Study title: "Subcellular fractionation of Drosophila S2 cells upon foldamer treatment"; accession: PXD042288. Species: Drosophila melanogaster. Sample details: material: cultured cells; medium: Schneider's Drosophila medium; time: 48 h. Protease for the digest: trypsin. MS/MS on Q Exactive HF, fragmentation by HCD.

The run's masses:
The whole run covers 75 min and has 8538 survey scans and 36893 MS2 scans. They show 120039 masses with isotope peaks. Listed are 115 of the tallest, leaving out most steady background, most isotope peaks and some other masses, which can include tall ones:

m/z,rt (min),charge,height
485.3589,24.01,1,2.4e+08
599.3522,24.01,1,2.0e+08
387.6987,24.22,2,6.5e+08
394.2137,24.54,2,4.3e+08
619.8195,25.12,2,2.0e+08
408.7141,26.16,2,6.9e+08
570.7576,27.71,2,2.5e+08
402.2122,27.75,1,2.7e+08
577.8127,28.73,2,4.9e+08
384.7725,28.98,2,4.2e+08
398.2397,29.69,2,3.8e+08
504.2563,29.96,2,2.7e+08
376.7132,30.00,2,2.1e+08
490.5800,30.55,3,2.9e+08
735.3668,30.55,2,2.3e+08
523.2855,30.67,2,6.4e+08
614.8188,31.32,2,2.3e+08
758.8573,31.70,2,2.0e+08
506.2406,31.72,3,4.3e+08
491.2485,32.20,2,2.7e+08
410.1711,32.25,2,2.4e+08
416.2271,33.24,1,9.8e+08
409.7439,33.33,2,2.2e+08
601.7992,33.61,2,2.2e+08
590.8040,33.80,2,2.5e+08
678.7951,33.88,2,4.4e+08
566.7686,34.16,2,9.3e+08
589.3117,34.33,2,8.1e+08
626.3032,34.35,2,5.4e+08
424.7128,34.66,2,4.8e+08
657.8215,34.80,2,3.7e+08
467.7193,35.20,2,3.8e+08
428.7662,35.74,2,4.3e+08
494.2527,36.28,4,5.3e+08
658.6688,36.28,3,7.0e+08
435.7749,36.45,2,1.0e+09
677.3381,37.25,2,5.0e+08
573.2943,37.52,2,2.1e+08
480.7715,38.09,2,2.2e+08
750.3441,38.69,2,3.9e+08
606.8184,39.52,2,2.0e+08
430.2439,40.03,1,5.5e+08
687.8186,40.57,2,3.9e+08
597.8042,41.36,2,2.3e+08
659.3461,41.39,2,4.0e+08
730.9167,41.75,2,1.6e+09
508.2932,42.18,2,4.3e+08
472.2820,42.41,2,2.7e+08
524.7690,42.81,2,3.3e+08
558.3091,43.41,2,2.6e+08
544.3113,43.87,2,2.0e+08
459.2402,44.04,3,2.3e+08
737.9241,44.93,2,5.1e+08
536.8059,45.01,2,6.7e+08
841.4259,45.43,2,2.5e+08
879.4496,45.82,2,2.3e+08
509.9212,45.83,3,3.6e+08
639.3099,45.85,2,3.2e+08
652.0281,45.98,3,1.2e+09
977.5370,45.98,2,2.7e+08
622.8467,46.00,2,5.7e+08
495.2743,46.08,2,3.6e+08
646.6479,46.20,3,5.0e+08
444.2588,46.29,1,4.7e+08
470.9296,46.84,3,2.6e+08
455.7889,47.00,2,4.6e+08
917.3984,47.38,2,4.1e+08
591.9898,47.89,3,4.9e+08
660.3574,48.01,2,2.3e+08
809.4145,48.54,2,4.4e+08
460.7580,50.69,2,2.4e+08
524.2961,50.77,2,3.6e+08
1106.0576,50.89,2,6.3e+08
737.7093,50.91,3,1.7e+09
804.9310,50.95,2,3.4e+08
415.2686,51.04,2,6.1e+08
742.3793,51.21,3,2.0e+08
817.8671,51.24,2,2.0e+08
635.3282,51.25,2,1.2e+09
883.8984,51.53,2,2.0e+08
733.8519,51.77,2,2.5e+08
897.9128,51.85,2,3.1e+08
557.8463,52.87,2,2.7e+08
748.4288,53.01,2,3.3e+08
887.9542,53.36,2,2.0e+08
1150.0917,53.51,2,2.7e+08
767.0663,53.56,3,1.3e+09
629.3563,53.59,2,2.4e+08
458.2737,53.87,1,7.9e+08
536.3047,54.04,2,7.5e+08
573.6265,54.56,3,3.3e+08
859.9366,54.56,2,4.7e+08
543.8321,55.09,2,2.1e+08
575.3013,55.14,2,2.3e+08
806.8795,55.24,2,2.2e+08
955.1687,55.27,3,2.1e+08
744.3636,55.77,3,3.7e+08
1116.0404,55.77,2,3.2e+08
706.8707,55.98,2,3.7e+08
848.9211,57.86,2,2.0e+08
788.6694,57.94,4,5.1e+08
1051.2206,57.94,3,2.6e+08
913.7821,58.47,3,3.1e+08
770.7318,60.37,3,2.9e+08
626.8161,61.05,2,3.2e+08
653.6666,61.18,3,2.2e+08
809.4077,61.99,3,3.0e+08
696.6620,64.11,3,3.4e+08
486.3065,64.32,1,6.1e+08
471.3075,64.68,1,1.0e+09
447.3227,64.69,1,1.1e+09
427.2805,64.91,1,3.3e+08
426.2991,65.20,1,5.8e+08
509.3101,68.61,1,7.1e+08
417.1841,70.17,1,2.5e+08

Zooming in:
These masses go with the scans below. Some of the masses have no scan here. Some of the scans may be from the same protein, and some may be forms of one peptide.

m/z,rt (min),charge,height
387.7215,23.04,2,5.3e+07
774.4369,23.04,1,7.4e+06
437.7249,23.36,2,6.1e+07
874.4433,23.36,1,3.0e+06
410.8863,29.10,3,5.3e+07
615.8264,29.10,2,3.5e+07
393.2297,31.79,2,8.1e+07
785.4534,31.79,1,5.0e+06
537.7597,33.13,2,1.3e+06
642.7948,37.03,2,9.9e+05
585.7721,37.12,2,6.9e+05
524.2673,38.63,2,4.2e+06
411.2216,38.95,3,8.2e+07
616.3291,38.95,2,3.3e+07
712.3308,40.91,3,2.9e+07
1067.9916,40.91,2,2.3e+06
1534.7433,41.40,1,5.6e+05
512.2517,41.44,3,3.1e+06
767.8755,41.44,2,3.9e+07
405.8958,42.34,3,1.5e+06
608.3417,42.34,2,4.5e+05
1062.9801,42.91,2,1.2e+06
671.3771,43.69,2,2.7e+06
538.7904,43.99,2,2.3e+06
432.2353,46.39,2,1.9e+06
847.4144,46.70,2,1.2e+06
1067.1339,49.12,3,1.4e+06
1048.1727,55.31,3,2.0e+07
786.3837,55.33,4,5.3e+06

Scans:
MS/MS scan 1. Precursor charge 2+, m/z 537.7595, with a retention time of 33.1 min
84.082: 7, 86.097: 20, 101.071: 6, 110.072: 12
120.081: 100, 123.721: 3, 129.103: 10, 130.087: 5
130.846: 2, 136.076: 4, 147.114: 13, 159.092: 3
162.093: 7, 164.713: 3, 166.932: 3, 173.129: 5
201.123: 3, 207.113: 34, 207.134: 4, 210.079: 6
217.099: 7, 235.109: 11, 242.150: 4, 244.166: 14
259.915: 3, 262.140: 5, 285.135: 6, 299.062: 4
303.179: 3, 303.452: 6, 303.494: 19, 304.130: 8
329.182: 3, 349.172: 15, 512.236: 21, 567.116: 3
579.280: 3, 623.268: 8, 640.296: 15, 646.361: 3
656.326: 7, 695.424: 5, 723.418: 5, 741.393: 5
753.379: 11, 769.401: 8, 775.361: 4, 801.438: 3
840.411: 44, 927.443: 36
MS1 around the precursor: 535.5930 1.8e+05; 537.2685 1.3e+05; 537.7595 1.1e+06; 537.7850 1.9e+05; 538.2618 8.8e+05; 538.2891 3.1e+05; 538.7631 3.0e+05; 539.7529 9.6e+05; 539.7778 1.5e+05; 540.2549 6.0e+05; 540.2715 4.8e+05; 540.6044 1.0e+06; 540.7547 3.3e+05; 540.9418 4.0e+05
Best hit: FSSLQYSDK - firm
Source protein: UDP-glucose:glycoprotein glucosyltransferase (Uggt, Q09332)
Peak annotations:
  84.082 immonium K-NH3
  86.097 immonium L/I
  101.071 immonium Q
  120.081 immonium F
  129.103 y1-H2O+
  130.087 y1-NH3+
  136.076 immonium Y
  147.114 y1+
  173.129 internal SL-CO
  201.123 internal SL
  207.113 a2+
  217.099 b2-H2O+
  235.109 b2+
  242.150 internal LQ
  262.140 y2+
  304.130 b3-H2O+
  329.182 internal SLQ
  349.172 y3+
  512.236 y4+
  623.268 y5-NH3+
  640.296 y5+
  753.379 y6+
  840.411 y7+
  927.443 y8+

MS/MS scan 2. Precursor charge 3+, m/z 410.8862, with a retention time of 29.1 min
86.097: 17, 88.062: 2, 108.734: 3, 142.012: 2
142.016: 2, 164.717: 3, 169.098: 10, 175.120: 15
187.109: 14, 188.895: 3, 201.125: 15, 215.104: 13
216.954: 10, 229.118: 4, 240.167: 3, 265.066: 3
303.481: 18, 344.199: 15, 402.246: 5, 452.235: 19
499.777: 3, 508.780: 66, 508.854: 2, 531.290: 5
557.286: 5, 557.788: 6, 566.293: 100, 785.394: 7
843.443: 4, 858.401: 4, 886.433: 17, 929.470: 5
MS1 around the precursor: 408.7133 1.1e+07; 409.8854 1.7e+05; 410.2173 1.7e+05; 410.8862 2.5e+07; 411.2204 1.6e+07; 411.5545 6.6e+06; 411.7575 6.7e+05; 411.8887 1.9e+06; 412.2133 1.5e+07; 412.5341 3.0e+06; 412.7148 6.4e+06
Best hit: VDITDREQVR - firm
Source protein: UDP-glucose 4-epimerase (Gale, Q9W0P5)
Peak annotations:
  86.097 immonium L/I
  88.062 y1++
  175.120 y1+
  187.109 a2+
  201.125 internal DI-CO
  215.104 b2+
  229.118 internal DI
  344.199 y5++
  402.246 y3+
  452.235 y7++
  499.777 y8-H2O++
  508.780 y8++
  531.290 y4+
  557.286 y9-H2O++
  557.788 y9-NH3++
  566.293 y9++
  785.394 y6-NH3+
  886.433 y7-NH3+

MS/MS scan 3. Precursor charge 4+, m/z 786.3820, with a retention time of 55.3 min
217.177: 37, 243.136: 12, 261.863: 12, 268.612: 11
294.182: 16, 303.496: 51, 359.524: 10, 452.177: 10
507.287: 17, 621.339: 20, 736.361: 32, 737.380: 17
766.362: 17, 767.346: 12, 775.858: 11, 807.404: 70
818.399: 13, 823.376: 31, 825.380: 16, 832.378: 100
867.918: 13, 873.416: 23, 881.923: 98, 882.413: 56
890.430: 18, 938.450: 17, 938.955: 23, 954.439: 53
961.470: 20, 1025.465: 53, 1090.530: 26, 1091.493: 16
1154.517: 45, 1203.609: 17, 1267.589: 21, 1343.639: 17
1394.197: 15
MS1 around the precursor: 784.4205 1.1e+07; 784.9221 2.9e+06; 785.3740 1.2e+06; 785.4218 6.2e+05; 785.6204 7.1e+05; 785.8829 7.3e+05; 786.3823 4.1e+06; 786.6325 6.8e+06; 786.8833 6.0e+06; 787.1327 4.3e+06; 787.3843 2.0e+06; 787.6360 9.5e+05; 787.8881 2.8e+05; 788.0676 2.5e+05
Best hit: IPLQYYHNNM[Oxidation]TGTNVLLEAM[Oxidation]ADNNVFK - good
Source protein: UDP-glucose 4-epimerase (Gale, Q9W0P5)
Peak annotations:
  243.136 internal LE
  294.182 y2+
  507.287 y4+
  621.339 y5+
  736.361 y6+
  766.362 b13-H2O++
  807.404 y7+
  823.376 b14-H2O++
  832.378 b14++
  867.918 y16-NH3++
  873.416 b15-NH3++
  881.923 b15++
  938.450 b16++
  938.955 b16++ isotope
  954.439 y8+
  961.470 y9-CH4SO+
  1025.465 y9+
  1154.517 y10+
  1267.589 y11+

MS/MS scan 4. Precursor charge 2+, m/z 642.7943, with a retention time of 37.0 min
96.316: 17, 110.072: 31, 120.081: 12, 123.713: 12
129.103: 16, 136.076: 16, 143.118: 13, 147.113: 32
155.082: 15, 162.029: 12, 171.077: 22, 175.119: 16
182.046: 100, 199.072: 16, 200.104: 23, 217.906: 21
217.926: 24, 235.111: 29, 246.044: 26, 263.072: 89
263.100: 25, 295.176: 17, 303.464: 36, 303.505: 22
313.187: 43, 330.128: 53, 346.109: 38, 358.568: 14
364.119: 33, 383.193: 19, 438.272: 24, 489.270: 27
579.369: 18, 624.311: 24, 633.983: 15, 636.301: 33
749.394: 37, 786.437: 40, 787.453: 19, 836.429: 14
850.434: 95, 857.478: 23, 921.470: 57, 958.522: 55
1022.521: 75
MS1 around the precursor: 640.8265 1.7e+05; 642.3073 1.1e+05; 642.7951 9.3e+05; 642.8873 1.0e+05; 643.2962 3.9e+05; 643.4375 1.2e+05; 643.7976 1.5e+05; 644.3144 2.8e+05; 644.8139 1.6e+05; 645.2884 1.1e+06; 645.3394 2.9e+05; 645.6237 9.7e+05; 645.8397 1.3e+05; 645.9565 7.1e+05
Best hit: DM[Oxidation]TATLM[Oxidation]DNLK - firm
Source protein: UDP-glucose:glycoprotein glucosyltransferase (Uggt, Q09332)
Peak annotations:
  129.103 y1-H2O+
  147.113 y1+
  199.072 b2-CH4SO+
  263.072 b2+
  346.109 b3-H2O+
  364.119 b3+
  489.270 y4+
  636.301 y5+
  749.394 y6+
  786.437 y7-CH4SO+
  850.434 y7+
  857.478 y8-CH4SO+
  921.470 y8+
  958.522 y9-CH4SO+
  1022.521 y9+

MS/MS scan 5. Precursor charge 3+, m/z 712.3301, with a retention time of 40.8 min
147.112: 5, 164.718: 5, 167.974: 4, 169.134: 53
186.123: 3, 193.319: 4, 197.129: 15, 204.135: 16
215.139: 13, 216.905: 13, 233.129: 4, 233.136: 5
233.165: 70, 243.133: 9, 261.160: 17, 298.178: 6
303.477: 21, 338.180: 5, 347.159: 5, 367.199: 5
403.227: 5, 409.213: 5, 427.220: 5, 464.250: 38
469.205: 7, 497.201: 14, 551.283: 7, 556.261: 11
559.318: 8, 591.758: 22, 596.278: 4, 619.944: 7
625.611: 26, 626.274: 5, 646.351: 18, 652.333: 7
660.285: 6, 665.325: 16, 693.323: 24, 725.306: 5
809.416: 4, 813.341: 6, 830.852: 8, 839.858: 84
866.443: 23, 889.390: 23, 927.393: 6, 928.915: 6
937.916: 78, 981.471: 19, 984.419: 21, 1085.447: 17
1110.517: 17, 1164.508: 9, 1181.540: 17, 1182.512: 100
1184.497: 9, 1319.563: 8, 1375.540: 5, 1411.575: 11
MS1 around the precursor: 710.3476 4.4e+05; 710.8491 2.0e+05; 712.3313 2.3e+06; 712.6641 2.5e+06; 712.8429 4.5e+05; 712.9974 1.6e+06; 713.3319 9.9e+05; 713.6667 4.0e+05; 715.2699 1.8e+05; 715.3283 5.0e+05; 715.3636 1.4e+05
Best hit: FLPVTEEHPTGNC[+58.0055]TSPYGK - good
Source protein: UDP-glucose 4-epimerase (Gale, Q9W0P5)
Peak annotations:
  147.112 y1+
  169.134 internal PV-CO
  186.123 y2-H2O+
  197.129 internal PV
  204.135 y2+
  233.165 a2+
  261.160 b2+
  298.178 internal PVT
  367.199 y3+
  427.220 internal PVTE
  464.250 y4+
  497.201 internal TEEH
  551.283 y5+
  556.261 internal PVTEE
  591.758 y11++
  625.611 y17+++
  652.333 y6+
  660.285 y12++
  693.323 internal PVTEEH
  813.341 y7+
  830.852 y15-H2O++
  839.858 y15++
  889.390 y16++
  927.393 y8+
  928.915 y17-H2O++
  937.916 y17++
  984.419 y9+
  1085.447 y10+
  1164.508 y11-H2O+
  1182.512 y11+
  1319.563 y12+

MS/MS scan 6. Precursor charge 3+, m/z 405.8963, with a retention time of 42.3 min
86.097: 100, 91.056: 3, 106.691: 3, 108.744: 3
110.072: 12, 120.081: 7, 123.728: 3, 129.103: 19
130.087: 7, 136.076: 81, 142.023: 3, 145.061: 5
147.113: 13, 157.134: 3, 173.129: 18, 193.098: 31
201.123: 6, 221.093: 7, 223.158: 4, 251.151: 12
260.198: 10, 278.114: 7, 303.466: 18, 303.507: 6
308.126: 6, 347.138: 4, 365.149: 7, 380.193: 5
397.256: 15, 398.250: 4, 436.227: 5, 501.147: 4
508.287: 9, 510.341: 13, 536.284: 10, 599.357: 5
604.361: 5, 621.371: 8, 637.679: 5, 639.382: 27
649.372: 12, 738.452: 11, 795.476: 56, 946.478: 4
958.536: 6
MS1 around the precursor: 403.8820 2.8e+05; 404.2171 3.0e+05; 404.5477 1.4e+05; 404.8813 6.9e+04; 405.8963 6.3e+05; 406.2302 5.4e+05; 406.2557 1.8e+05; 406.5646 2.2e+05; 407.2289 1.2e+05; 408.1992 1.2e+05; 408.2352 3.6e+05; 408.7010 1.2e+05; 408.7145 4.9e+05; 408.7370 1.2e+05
Best hit: LSGYGVELHLK - firm
Source protein: UDP-glucose:glycoprotein glucosyltransferase (Uggt, Q09332)
Peak annotations:
  86.097 immonium L/I
  110.072 immonium H
  129.103 y1-H2O+
  130.087 y1-NH3+
  136.076 immonium Y
  145.061 internal SG
  147.113 y1+
  173.129 a2+
  193.098 internal GY-CO
  201.123 b2+
  221.093 internal GY
  223.158 internal LH-CO
  251.151 internal LH
  260.198 y2+
  278.114 internal GYG
  308.126 internal SGY
  365.149 internal SGYG
  380.193 internal ELH
  397.256 y3+
  508.287 y9++
  510.341 y4+
  621.371 y5-H2O+
  639.382 y5+
  738.452 y6+
  795.476 y7+
  958.536 y8+

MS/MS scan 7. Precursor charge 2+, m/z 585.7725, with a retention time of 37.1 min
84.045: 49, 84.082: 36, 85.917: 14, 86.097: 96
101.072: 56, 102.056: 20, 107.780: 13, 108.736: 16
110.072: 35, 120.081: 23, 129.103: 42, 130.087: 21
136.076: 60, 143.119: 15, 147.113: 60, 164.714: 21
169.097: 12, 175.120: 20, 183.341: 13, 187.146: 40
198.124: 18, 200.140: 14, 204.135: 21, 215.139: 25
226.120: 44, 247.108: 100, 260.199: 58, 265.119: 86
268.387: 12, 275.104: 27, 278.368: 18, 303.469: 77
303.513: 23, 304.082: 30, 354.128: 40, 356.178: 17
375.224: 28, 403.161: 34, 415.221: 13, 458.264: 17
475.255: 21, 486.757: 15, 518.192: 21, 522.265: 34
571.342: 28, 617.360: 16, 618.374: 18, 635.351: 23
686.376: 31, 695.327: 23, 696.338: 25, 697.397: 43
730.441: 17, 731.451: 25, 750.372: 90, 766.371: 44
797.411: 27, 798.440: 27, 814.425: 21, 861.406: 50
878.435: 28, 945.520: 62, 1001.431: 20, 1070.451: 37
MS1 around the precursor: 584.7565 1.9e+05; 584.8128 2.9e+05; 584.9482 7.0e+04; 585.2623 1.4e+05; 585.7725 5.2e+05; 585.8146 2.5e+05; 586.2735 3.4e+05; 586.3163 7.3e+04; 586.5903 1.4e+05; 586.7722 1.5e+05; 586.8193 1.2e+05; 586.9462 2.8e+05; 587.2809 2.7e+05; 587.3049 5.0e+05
Best hit: EYQDLM[Oxidation]DIK - firm
Source protein: Lamin Dm0 (Lam, P08928)
Peak annotations:
  84.045 immonium E-H2O
  84.082 immonium K-NH3
  86.097 immonium L/I
  101.072 immonium Q
  102.056 a1+
  129.103 y1-H2O+
  130.087 y1-NH3+
  136.076 immonium Y
  147.113 y1+
  260.199 y2+
  265.119 a2+
  275.104 b2-H2O+
  375.224 y3+
  403.161 b3-H2O+
  458.264 y4-CH4SO+
  518.192 b4-H2O+
  522.265 y4+
  635.351 y5+
  686.376 y6-CH4SO+
  750.372 y6+
  861.406 y7-NH3+
  878.435 y7+

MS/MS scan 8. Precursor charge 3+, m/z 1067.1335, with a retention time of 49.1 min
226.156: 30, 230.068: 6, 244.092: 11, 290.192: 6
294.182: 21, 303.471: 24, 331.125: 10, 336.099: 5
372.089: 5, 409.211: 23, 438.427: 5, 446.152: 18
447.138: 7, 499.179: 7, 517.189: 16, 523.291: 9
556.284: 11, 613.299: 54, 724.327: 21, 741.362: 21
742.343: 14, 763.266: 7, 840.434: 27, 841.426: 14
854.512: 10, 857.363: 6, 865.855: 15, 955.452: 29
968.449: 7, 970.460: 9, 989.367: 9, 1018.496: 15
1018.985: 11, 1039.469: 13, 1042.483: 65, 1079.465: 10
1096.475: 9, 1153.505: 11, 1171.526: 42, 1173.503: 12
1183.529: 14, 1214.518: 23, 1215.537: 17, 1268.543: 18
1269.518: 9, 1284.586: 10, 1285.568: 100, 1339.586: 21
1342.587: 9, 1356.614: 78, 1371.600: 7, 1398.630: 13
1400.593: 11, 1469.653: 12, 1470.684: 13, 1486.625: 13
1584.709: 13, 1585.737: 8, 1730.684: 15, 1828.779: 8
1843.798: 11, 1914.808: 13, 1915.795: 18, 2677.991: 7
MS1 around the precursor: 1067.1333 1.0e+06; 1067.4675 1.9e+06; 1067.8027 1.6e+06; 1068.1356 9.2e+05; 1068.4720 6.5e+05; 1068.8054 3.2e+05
Best hit: SQDDAPKPEAGSTSDEDLANESDVQGFDFK - firm
Source protein: UDP-glucose:glycoprotein glucosyltransferase (Uggt, Q09332)
Peak annotations:
  226.156 internal PK
  244.092 internal QD
  294.182 y2+
  331.125 b3+
  409.211 y3+
  446.152 b4+
  447.138 internal SDED
  499.179 b5-H2O+
  517.189 b5+
  523.291 internal PKPEA
  556.284 y4+
  613.299 y5+
  724.327 b7-H2O+
  741.362 y6+
  742.343 b7+
  840.434 y7+
  865.855 b17++
  955.452 y8+
  968.449 b9+
  1039.469 b10+
  1042.483 y9+
  1079.465 b21++
  1096.475 b11+
  1153.505 y10-H2O+
  1171.526 y10+
  1183.529 b12+
  1268.543 y11-NH3+
  1284.586 b13+
  1285.568 y11+
  1339.586 y12-NH3+
  1356.614 y12+
  1371.600 b14+
  1486.625 b15+
  1584.709 y14+
  1730.684 b17+
  1828.779 y16+
  1843.798 b18+
  1914.808 b19+
  1915.795 y17+

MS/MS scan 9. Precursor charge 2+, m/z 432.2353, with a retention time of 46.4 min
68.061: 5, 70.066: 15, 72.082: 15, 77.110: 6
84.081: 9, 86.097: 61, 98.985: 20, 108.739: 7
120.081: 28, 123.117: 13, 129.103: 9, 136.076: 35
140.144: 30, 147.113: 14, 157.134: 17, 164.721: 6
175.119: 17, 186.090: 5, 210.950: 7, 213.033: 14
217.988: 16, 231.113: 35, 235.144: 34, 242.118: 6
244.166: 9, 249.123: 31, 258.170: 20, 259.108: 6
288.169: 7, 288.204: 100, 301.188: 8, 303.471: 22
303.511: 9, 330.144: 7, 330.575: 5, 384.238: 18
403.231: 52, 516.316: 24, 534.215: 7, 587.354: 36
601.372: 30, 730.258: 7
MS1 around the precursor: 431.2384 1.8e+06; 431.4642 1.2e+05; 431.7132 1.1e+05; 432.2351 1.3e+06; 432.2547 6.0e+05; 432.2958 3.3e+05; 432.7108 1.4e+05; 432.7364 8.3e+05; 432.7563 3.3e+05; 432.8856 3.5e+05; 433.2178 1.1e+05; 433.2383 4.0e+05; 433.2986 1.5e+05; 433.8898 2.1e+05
Best hit: EFAIDIR - firm
Source protein: UDP-glucose:glycoprotein glucosyltransferase (Uggt, Q09332)
Peak annotations:
  86.097 immonium L/I
  120.081 immonium F
  175.119 y1+
  249.123 a2+
  259.108 b2-H2O+
  288.204 y2+
  330.144 b3-H2O+
  403.231 y3+
  516.316 y4+
  587.354 y5+

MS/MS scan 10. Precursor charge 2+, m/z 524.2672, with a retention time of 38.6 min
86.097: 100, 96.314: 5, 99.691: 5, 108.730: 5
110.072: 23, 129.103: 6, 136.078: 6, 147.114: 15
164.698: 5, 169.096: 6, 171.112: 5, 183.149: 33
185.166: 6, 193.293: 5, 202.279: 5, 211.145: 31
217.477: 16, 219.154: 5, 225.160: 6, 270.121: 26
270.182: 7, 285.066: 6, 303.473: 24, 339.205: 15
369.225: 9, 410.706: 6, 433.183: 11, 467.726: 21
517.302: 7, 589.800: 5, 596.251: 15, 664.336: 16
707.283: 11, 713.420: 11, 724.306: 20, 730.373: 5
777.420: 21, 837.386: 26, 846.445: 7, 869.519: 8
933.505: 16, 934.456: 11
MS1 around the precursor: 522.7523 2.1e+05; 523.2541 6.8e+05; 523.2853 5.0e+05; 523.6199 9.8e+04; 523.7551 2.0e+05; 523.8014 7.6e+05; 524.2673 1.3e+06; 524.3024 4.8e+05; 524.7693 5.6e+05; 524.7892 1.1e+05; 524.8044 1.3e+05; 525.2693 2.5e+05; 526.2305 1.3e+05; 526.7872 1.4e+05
Best hit: IPLQYYHN - firm
Source protein: UDP-glucose 4-epimerase (Gale, Q9W0P5)
Peak annotations:
  86.097 immonium L/I
  110.072 immonium H
  136.078 immonium Y
  183.149 a2+
  211.145 b2+
  270.121 y2+
  339.205 internal PLQ
  433.183 y3+
  467.726 y7++
  596.251 y4+
  707.283 y5-NH3+
  724.306 y5+
  837.386 y6+
  934.456 y7+

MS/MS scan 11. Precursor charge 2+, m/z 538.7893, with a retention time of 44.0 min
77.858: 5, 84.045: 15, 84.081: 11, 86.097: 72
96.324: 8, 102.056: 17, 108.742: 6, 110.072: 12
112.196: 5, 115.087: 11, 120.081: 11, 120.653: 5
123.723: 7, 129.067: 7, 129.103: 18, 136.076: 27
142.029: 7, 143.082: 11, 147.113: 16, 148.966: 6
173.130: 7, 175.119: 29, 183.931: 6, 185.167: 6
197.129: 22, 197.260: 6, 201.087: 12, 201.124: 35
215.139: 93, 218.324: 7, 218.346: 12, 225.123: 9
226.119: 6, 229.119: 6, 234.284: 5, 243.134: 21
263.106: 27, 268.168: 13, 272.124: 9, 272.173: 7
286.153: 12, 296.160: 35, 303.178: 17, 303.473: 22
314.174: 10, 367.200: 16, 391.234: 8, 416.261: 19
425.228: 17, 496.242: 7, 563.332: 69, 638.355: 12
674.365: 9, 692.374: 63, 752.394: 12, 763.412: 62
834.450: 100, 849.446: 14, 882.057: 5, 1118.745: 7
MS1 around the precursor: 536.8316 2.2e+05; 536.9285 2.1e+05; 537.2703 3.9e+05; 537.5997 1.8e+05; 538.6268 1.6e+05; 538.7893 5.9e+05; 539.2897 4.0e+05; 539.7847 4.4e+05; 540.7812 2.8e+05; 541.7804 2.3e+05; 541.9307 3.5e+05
Best hit: ELAAEFIQR - firm
Source protein: UDP-glucose:glycoprotein glucosyltransferase (Uggt, Q09332)
Peak annotations:
  84.045 immonium E-H2O
  86.097 immonium L/I
  102.056 a1+
  115.087 internal AA-CO
  120.081 immonium F
  143.082 internal AA
  175.119 y1+
  201.087 internal AE
  215.139 a2+
  225.123 b2-H2O+
  243.134 b2+
  272.124 internal AAE
  286.153 y2-NH3+
  296.160 b3-H2O+
  303.178 y2+
  314.174 b3+
  367.200 b4-H2O+
  416.261 y3+
  496.242 b5-H2O+
  563.332 y4+
  674.365 y5-H2O+
  692.374 y5+
  763.412 y6+
  834.450 y7+

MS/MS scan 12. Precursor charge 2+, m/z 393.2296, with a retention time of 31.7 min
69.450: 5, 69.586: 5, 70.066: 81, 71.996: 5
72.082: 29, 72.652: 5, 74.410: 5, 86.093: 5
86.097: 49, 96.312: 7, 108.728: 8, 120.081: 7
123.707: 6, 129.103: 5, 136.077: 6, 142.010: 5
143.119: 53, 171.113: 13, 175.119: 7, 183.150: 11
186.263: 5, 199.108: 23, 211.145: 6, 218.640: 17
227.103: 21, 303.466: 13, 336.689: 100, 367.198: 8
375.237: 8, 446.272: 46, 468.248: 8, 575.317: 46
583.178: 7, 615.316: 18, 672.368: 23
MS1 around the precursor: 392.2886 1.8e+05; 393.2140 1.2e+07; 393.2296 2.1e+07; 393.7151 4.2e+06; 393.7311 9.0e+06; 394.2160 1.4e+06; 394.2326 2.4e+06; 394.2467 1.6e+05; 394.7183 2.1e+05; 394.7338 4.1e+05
Best hit: LPEALSR - firm
Source protein: UDP-glucose 4-epimerase (Gale, Q9W0P5)
Peak annotations:
  70.066 immonium P
  86.097 immonium L/I
  175.119 y1+
  183.150 a2+
  199.108 internal PE-CO
  211.145 b2+
  227.103 internal PE
  336.689 y6++
  375.237 y3+
  446.272 y4+
  575.317 y5+
  672.368 y6+

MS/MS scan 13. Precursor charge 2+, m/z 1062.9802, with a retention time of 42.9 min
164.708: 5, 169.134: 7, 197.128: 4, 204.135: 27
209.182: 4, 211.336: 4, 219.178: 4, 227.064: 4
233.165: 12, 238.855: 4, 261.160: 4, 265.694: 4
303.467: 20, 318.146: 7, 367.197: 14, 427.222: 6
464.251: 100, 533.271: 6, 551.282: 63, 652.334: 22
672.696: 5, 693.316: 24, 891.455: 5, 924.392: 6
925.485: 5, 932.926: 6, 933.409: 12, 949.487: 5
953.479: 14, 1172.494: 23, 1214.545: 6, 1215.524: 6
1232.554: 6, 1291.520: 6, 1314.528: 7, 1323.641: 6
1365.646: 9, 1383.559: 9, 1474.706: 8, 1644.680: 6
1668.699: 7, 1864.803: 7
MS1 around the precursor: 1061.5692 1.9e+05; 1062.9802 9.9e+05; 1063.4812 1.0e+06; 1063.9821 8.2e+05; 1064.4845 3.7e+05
Best hit: FLPVTEEHPTGNC[+47.9847]TSPYGK - speculative
Source protein: UDP-glucose 4-epimerase (Gale, Q9W0P5), if the peptide is right
Peak annotations:
  169.134 internal PV-CO
  197.128 internal PV
  204.135 y2+
  233.165 a2+
  261.160 b2+
  318.146 internal PYG
  367.197 y3+
  427.222 internal PVTE
  464.251 y4+
  533.271 y5-H2O+
  551.282 y5+
  652.334 y6+
  693.316 internal PVTEEH
  924.392 y17-NH3++
  925.485 a8+
  953.479 b8+
  1172.494 y11+
  1291.520 y12-H2O+
  1644.680 b15-NH3+
  1668.699 y15+
  1864.803 y17+

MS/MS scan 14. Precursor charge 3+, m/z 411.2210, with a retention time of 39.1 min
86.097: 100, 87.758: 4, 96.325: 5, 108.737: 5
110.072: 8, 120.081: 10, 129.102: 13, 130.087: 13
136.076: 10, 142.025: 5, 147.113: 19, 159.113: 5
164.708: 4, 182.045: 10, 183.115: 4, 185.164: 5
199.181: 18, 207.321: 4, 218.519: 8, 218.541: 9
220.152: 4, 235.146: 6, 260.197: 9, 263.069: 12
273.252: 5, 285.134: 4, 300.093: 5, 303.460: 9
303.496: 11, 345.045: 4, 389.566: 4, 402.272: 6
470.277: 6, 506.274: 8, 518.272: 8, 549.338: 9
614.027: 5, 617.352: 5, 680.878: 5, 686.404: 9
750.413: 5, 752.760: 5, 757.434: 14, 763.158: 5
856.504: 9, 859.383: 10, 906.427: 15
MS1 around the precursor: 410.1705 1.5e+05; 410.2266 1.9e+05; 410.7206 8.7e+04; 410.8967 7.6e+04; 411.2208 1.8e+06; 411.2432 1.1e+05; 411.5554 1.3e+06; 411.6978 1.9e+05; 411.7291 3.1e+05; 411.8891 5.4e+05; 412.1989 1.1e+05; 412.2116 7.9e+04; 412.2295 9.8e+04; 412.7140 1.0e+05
Best hit: IDM[Oxidation]VAHFAALK - firm
Source protein: UDP-glucose 4-epimerase (Gale, Q9W0P5)
Peak annotations:
  86.097 immonium L/I
  110.072 immonium H
  120.081 immonium F
  129.102 y1-H2O+
  130.087 y1-NH3+
  147.113 y1+
  260.197 y2+
  263.069 internal DM[Oxidation]
  285.134 internal HF
  402.272 y4+
  549.338 y5+
  686.404 y6+
  757.434 y7+
  856.504 y8+

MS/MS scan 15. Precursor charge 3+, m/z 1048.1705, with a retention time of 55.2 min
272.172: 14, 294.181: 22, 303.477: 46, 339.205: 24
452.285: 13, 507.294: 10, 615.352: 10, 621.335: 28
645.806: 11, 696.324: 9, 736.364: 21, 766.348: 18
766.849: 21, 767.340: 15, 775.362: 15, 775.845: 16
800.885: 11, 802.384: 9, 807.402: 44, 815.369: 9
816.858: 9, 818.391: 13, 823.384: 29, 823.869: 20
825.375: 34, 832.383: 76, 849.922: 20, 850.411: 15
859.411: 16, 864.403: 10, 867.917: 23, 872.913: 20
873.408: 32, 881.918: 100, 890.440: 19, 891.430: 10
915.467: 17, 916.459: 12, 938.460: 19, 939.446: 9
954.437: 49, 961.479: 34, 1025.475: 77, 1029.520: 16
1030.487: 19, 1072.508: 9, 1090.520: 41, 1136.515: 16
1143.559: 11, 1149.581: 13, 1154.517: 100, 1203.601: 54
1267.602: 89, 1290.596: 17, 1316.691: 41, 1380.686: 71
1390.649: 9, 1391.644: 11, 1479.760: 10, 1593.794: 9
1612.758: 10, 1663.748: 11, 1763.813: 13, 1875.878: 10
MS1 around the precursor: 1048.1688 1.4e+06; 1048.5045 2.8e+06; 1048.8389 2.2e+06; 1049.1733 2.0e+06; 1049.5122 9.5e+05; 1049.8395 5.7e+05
The same neutral mass as scan 3, at another charge and at about the same time. Shared peaks include scan 3's y4+, y5+, y6+, y7+, y8+, y9+, y10+ and y11+.
Best hit: IPLQYYHNNM[Oxidation]TGTNVLLEAM[Oxidation]ADNNVFK - firm
Source protein: UDP-glucose 4-epimerase (Gale, Q9W0P5)
Peak annotations:
  294.181 y2+
  339.205 internal PLQ
  452.285 b4+
  507.294 y4+
  615.352 b5+
  621.335 y5+
  645.806 b10++
  696.324 b11++
  736.364 y6+
  766.348 b13-H2O++
  766.849 b13-NH3++
  775.362 b13++
  807.402 y7+
  823.384 b14-H2O++
  823.869 b14-NH3++
  832.383 b14++
  867.917 y16-NH3++
  872.913 b15-H2O++
  873.408 b15-NH3++
  881.918 b15++
  890.440 y8-CH4SO+
  915.467 b7+
  938.460 b16++
  954.437 y8+
  961.479 y9-CH4SO+
  1025.475 y9+
  1029.520 b8+
  1090.520 y10-CH4SO+
  1136.515 y10-H2O+
  1143.559 b9+
  1154.517 y10+
  1203.601 y11-CH4SO+
  1267.602 y11+
  1290.596 b10+
  1316.691 y12-CH4SO+
  1380.686 y12+
  1391.644 b11+
  1479.760 y13+
  1593.794 y14+
  1663.748 b14+

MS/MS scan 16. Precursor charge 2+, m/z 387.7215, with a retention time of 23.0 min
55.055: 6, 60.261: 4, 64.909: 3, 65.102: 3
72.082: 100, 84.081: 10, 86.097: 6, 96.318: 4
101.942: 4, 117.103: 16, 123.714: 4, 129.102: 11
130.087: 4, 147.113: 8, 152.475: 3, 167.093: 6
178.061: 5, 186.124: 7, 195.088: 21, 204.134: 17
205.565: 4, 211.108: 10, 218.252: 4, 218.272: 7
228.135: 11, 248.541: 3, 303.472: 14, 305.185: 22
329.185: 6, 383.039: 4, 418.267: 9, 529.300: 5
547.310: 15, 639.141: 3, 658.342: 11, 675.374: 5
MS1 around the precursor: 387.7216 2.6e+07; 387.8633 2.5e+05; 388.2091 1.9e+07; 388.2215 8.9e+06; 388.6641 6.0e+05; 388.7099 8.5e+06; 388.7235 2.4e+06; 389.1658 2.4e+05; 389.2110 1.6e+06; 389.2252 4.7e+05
Best hit: VQEITGK - firm
Source protein: UDP-glucose 4-epimerase (Gale, Q9W0P5)
Peak annotations:
  72.082 immonium V
  84.081 immonium K-NH3
  86.097 immonium L/I
  129.102 y1-H2O+
  130.087 y1-NH3+
  147.113 y1+
  186.124 y2-H2O+
  204.134 y2+
  211.108 b2-NH3+
  228.135 b2+
  305.185 y3+
  329.185 a3+
  418.267 y4+
  529.300 y5-H2O+
  547.310 y5+
  658.342 y6-NH3+
  675.374 y6+

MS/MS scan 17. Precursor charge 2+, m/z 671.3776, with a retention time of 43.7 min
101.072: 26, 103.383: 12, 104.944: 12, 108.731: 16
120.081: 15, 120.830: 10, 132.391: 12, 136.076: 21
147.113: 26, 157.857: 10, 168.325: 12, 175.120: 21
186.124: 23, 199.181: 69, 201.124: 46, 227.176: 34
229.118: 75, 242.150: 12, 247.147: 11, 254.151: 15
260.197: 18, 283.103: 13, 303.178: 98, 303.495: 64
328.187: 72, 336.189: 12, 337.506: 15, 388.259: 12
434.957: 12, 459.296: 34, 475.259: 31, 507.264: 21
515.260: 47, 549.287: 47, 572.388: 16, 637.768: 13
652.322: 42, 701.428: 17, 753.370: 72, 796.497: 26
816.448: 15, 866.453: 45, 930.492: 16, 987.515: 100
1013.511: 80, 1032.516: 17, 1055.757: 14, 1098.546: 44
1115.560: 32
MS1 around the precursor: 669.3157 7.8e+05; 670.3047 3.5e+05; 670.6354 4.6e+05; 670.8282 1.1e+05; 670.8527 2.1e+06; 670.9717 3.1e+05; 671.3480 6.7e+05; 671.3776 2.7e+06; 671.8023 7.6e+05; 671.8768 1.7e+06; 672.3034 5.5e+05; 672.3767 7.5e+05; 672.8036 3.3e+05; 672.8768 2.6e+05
Best hit: LLQGNDEIAQLK - good
Source protein: UDP-glucose:glycoprotein glucosyltransferase (Uggt, Q09332)
Peak annotations:
  101.072 immonium Q
  147.113 y1+
  199.181 a2+
  227.176 b2+
  260.197 y2+
  388.259 y3+
  459.296 y4+
  549.287 y10-H2O++
  701.428 y6+
  816.448 y7+
  930.492 y8+
  987.515 y9+
  1098.546 y10-NH3+
  1115.560 y10+
Probably mixed in: DLVFITHPDQR, 2+, precursor 670.85. Ions: y1+ 175.120, b2+ 229.118, y2+ 303.178, b3+ 328.187, b4+ 475.259, y4+ 515.260, y5+ 652.322, y6+ 753.370, y7+ 866.453

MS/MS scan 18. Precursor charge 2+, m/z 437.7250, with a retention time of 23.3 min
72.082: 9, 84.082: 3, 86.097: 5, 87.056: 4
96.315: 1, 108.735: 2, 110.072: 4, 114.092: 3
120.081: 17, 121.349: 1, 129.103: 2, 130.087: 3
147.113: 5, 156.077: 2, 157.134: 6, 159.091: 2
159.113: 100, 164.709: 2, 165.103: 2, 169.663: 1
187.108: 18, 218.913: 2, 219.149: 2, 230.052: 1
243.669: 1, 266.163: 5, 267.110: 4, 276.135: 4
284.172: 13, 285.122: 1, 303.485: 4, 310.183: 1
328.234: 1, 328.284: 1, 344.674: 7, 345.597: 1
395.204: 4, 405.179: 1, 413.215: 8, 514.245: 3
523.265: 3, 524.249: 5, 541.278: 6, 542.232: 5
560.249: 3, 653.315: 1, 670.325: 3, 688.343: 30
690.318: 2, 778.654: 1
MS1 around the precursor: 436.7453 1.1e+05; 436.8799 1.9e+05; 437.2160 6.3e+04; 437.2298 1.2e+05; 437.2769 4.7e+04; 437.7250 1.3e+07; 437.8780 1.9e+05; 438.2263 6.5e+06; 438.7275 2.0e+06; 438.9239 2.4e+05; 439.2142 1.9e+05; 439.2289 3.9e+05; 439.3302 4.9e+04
Best hit: SVFQEHK - firm
Source protein: UDP-glucose 4-epimerase (Gale, Q9W0P5)
Peak annotations:
  72.082 immonium V
  84.082 immonium K-NH3
  110.072 immonium H
  120.081 immonium F
  129.103 y1-H2O+
  130.087 y1-NH3+
  147.113 y1+
  159.113 a2+
  187.108 b2+
  266.163 y2-H2O+
  267.110 internal EH
  276.135 internal FQ
  284.172 y2+
  344.674 y5++
  395.204 y3-H2O+
  405.179 internal FQE
  413.215 y3+
  523.265 y4-H2O+
  524.249 y4-NH3+
  541.278 y4+
  688.343 y5+

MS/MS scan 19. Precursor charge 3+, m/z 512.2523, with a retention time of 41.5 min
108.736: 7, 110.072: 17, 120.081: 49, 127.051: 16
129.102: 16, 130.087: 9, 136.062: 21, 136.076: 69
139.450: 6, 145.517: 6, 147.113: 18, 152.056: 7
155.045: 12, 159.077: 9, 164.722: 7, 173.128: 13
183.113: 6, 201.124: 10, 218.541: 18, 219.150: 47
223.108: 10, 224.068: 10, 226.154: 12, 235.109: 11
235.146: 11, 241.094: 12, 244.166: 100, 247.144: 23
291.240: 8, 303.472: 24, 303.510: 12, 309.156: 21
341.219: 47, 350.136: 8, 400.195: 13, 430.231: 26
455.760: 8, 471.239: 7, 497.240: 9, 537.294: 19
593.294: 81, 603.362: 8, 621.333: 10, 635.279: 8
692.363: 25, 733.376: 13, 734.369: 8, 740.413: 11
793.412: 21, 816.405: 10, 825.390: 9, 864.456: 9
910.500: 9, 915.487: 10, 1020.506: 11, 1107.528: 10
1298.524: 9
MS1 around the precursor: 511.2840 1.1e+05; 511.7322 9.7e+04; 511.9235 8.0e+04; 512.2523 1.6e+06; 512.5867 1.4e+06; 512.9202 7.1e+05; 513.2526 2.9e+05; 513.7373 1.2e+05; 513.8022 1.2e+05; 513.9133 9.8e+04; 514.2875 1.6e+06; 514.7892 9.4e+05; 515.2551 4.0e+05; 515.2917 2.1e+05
Best hit: FVYSSSATVYGEPK - firm
Source protein: UDP-glucose 4-epimerase (Gale, Q9W0P5)
Peak annotations:
  120.081 immonium F
  129.102 y1-H2O+
  130.087 y1-NH3+
  136.076 immonium Y
  147.113 y1+
  159.077 internal SA
  173.128 internal TV-CO
  183.113 internal TV-H2O
  201.124 internal TV
  219.150 a2+
  226.154 y2-H2O+
  244.166 y2+
  247.144 b2+
  350.136 internal YGE
  430.231 y4+
  497.240 b4+
  593.294 y5+
  692.363 y6+
  793.412 y7+
  864.456 y8+
  1020.506 y10-H2O+
  1107.528 y11-H2O+

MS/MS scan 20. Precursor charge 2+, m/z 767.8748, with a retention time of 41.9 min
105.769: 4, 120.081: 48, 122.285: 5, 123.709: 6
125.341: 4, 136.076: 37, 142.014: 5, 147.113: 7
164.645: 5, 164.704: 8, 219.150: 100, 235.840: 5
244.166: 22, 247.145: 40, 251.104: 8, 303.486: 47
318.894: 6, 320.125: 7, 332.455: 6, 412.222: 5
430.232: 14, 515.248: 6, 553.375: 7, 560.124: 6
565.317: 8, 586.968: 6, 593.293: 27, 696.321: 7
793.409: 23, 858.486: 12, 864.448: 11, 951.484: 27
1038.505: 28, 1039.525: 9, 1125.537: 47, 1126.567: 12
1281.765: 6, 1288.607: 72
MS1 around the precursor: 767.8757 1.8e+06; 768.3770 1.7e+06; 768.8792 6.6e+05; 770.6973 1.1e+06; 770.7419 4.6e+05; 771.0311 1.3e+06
The same neutral mass as scan 19, in a different charge state and at about the same time. Recurring here: scan 19's b2+, y1+, y2+, y4+, y5+, y7+ and y8+.
Best hit: FVYSSSATVYGEPK - firm
Source protein: UDP-glucose 4-epimerase (Gale, Q9W0P5)
Peak annotations:
  120.081 immonium F
  136.076 immonium Y
  147.113 y1+
  219.150 a2+
  244.166 y2+
  247.145 b2+
  251.104 internal YS
  412.222 y4-H2O+
  430.232 y4+
  593.293 y5+
  793.409 y7+
  864.448 y8+
  951.484 y9+
  1038.505 y10+
  1125.537 y11+
  1288.607 y12+

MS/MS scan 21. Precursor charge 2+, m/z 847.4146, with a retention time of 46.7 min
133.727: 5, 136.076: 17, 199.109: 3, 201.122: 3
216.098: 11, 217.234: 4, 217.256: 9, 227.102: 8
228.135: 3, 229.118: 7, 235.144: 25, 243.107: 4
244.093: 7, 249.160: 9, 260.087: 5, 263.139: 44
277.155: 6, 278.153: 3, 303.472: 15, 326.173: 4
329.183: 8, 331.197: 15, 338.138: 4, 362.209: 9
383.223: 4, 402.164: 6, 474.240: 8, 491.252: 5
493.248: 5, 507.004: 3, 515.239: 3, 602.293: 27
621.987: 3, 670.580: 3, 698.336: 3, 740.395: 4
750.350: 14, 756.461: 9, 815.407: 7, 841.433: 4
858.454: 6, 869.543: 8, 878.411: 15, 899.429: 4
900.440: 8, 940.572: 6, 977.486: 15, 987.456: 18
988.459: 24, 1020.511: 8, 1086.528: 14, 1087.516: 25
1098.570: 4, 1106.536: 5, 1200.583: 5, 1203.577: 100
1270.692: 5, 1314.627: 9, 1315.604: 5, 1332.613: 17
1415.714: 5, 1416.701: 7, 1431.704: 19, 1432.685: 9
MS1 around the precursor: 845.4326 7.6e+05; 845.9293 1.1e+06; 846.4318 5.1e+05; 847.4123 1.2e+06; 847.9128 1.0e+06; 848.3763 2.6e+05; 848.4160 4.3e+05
Best hit: YVVEPEVQFEANGGR - firm
Source protein: UDP-glucose:glycoprotein glucosyltransferase (Uggt, Q09332)
Peak annotations:
  136.076 immonium Y
  199.109 internal EP-CO
  201.122 internal VE-CO
  227.102 internal EP
  228.135 internal VQ
  229.118 internal VE
  235.144 a2+
  243.107 internal ANG
  263.139 b2+
  326.173 internal VEP
  362.209 b3+
  474.240 y5+
  491.252 b4+
  602.293 y11++
  750.350 y7+
  878.411 y8+
  977.486 y9+
  1106.536 y10+
  1203.577 y11+
  1314.627 y12-H2O+
  1315.604 y12-NH3+
  1332.613 y12+
  1431.704 y13+

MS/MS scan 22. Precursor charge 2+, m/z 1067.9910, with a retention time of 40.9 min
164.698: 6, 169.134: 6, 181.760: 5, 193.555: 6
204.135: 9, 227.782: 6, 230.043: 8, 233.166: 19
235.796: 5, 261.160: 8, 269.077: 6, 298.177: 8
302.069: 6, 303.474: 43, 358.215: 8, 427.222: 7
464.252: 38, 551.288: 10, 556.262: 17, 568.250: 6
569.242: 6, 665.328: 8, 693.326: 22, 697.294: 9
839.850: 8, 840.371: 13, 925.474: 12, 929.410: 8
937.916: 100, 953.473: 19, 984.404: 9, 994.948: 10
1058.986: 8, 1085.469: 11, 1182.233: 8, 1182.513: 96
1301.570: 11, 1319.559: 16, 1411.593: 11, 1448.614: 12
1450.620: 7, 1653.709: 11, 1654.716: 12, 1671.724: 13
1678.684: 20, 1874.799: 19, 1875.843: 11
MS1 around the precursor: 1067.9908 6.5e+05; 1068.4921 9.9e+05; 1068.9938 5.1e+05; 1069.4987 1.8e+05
The same neutral mass as scan 5, in a different charge state and at about the same time. Shared peaks include scan 5's y4+, y5+, y9+, y10+, y11+, y12+, y15++ and y17++.
Best hit: FLPVTEEHPTGNC[+58.0055]TSPYGK - good
Source protein: UDP-glucose 4-epimerase (Gale, Q9W0P5)
Peak annotations:
  204.135 y2+
  233.166 a2+
  261.160 b2+
  298.177 internal PVT
  358.215 b3+
  427.222 internal PVTE
  464.252 y4+
  551.288 y5+
  556.262 internal PVTEE
  693.326 internal PVTEEH
  839.850 y15++
  925.474 a8+
  929.410 y17-NH3++
  937.916 y17++
  953.473 b8+
  984.404 y9+
  994.948 b18++
  1058.986 prec-H2O++
  1085.469 y10+
  1182.513 y11+
  1301.570 y12-H2O+
  1319.559 y12+
  1448.614 y13+
  1653.709 b15-H2O+
  1654.716 b15-NH3+
  1671.724 b15+
  1678.684 y15+
  1874.799 y17+

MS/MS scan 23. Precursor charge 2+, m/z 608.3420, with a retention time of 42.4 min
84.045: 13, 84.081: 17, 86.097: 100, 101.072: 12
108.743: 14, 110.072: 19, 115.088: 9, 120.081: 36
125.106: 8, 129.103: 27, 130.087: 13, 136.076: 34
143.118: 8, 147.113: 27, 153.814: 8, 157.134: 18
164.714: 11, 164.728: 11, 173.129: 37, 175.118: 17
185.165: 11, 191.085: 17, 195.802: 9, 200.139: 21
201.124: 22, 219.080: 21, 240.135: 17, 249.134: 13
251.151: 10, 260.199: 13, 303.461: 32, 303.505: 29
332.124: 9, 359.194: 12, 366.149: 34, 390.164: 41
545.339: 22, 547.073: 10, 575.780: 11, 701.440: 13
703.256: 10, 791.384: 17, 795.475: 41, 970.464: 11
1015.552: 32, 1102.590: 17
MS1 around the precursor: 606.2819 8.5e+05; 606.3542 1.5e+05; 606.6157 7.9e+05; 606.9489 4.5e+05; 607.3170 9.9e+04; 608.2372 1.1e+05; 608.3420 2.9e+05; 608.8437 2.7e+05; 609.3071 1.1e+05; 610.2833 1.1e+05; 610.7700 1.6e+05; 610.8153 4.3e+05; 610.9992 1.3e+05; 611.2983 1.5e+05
Same neutral mass as scan 6, at another charge and at about the same time. Recurring here: that scan's b2+, y1+, y2+ and y7+.
Best hit: LSGYGVELHLK - firm
Source protein: UDP-glucose:glycoprotein glucosyltransferase (Uggt, Q09332)
Peak annotations:
  84.045 immonium E-H2O
  84.081 immonium K-NH3
  86.097 immonium L/I
  110.072 immonium H
  129.103 y1-H2O+
  130.087 y1-NH3+
  136.076 immonium Y
  147.113 y1+
  173.129 a2+
  201.124 b2+
  240.135 b3-H2O+
  260.199 y2+
  795.475 y7+
  1015.552 y9+
  1102.590 y10+

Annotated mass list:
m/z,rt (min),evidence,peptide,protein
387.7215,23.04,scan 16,VQEITGK,Gale
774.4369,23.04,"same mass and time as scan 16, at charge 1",VQEITGK,Gale
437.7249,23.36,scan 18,SVFQEHK,Gale
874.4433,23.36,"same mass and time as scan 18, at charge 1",SVFQEHK,Gale
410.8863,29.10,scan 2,VDITDREQVR,Gale
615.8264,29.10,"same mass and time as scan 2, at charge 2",VDITDREQVR,Gale
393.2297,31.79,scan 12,LPEALSR,Gale
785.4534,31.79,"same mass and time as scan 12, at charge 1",LPEALSR,Gale
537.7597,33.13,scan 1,FSSLQYSDK,Uggt
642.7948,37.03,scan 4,DM[Oxidation]TATLM[Oxidation]DNLK,Uggt
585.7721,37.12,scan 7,EYQDLM[Oxidation]DIK,Lam
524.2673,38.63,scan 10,IPLQYYHN,Gale
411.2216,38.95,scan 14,IDM[Oxidation]VAHFAALK,Gale
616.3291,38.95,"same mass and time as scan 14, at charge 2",IDM[Oxidation]VAHFAALK,Gale
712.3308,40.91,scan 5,FLPVTEEHPTGNC[+58.0055]TSPYGK,Gale
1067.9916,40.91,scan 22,FLPVTEEHPTGNC[+58.0055]TSPYGK,Gale
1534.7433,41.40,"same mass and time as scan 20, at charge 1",FVYSSSATVYGEPK,Gale
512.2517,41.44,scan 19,FVYSSSATVYGEPK,Gale
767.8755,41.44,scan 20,FVYSSSATVYGEPK,Gale
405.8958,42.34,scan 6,LSGYGVELHLK,Uggt
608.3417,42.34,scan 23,LSGYGVELHLK,Uggt
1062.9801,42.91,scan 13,FLPVTEEHPTGNC[+47.9847]TSPYGK (only a guess),"Gale, if the peptide is right"
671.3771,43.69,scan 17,LLQGNDEIAQLK,Uggt
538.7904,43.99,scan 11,ELAAEFIQR,Uggt
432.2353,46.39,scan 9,EFAIDIR,Uggt
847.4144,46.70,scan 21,YVVEPEVQFEANGGR,Uggt
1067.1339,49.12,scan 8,SQDDAPKPEAGSTSDEDLANESDVQGFDFK,Uggt
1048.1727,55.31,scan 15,IPLQYYHNNM[Oxidation]TGTNVLLEAM[Oxidation]ADNNVFK,Gale
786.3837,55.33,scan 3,IPLQYYHNNM[Oxidation]TGTNVLLEAM[Oxidation]ADNNVFK,Gale

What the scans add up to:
- Scans 1, 4, 6, 8, 9, 11, 17, 21 and 23: 8 peptides of UDP-glucose:glycoprotein glucosyltransferase (Uggt, Q09332). These scans cover residues 231-241, 247-276, 296-307, 437-443, 607-615, 724-734, 897-905 and 1019-1033 of its 1548 residues.
- Scans 2, 3, 5, 10, 12, 14, 15, 16, 18, 19, 20 and 22: 9 peptides of UDP-glucose 4-epimerase (Gale, Q9W0P5). These scans cover residues 46-59, 66-93 and 101-160 of its 350 residues. Scan 13 may belong here too.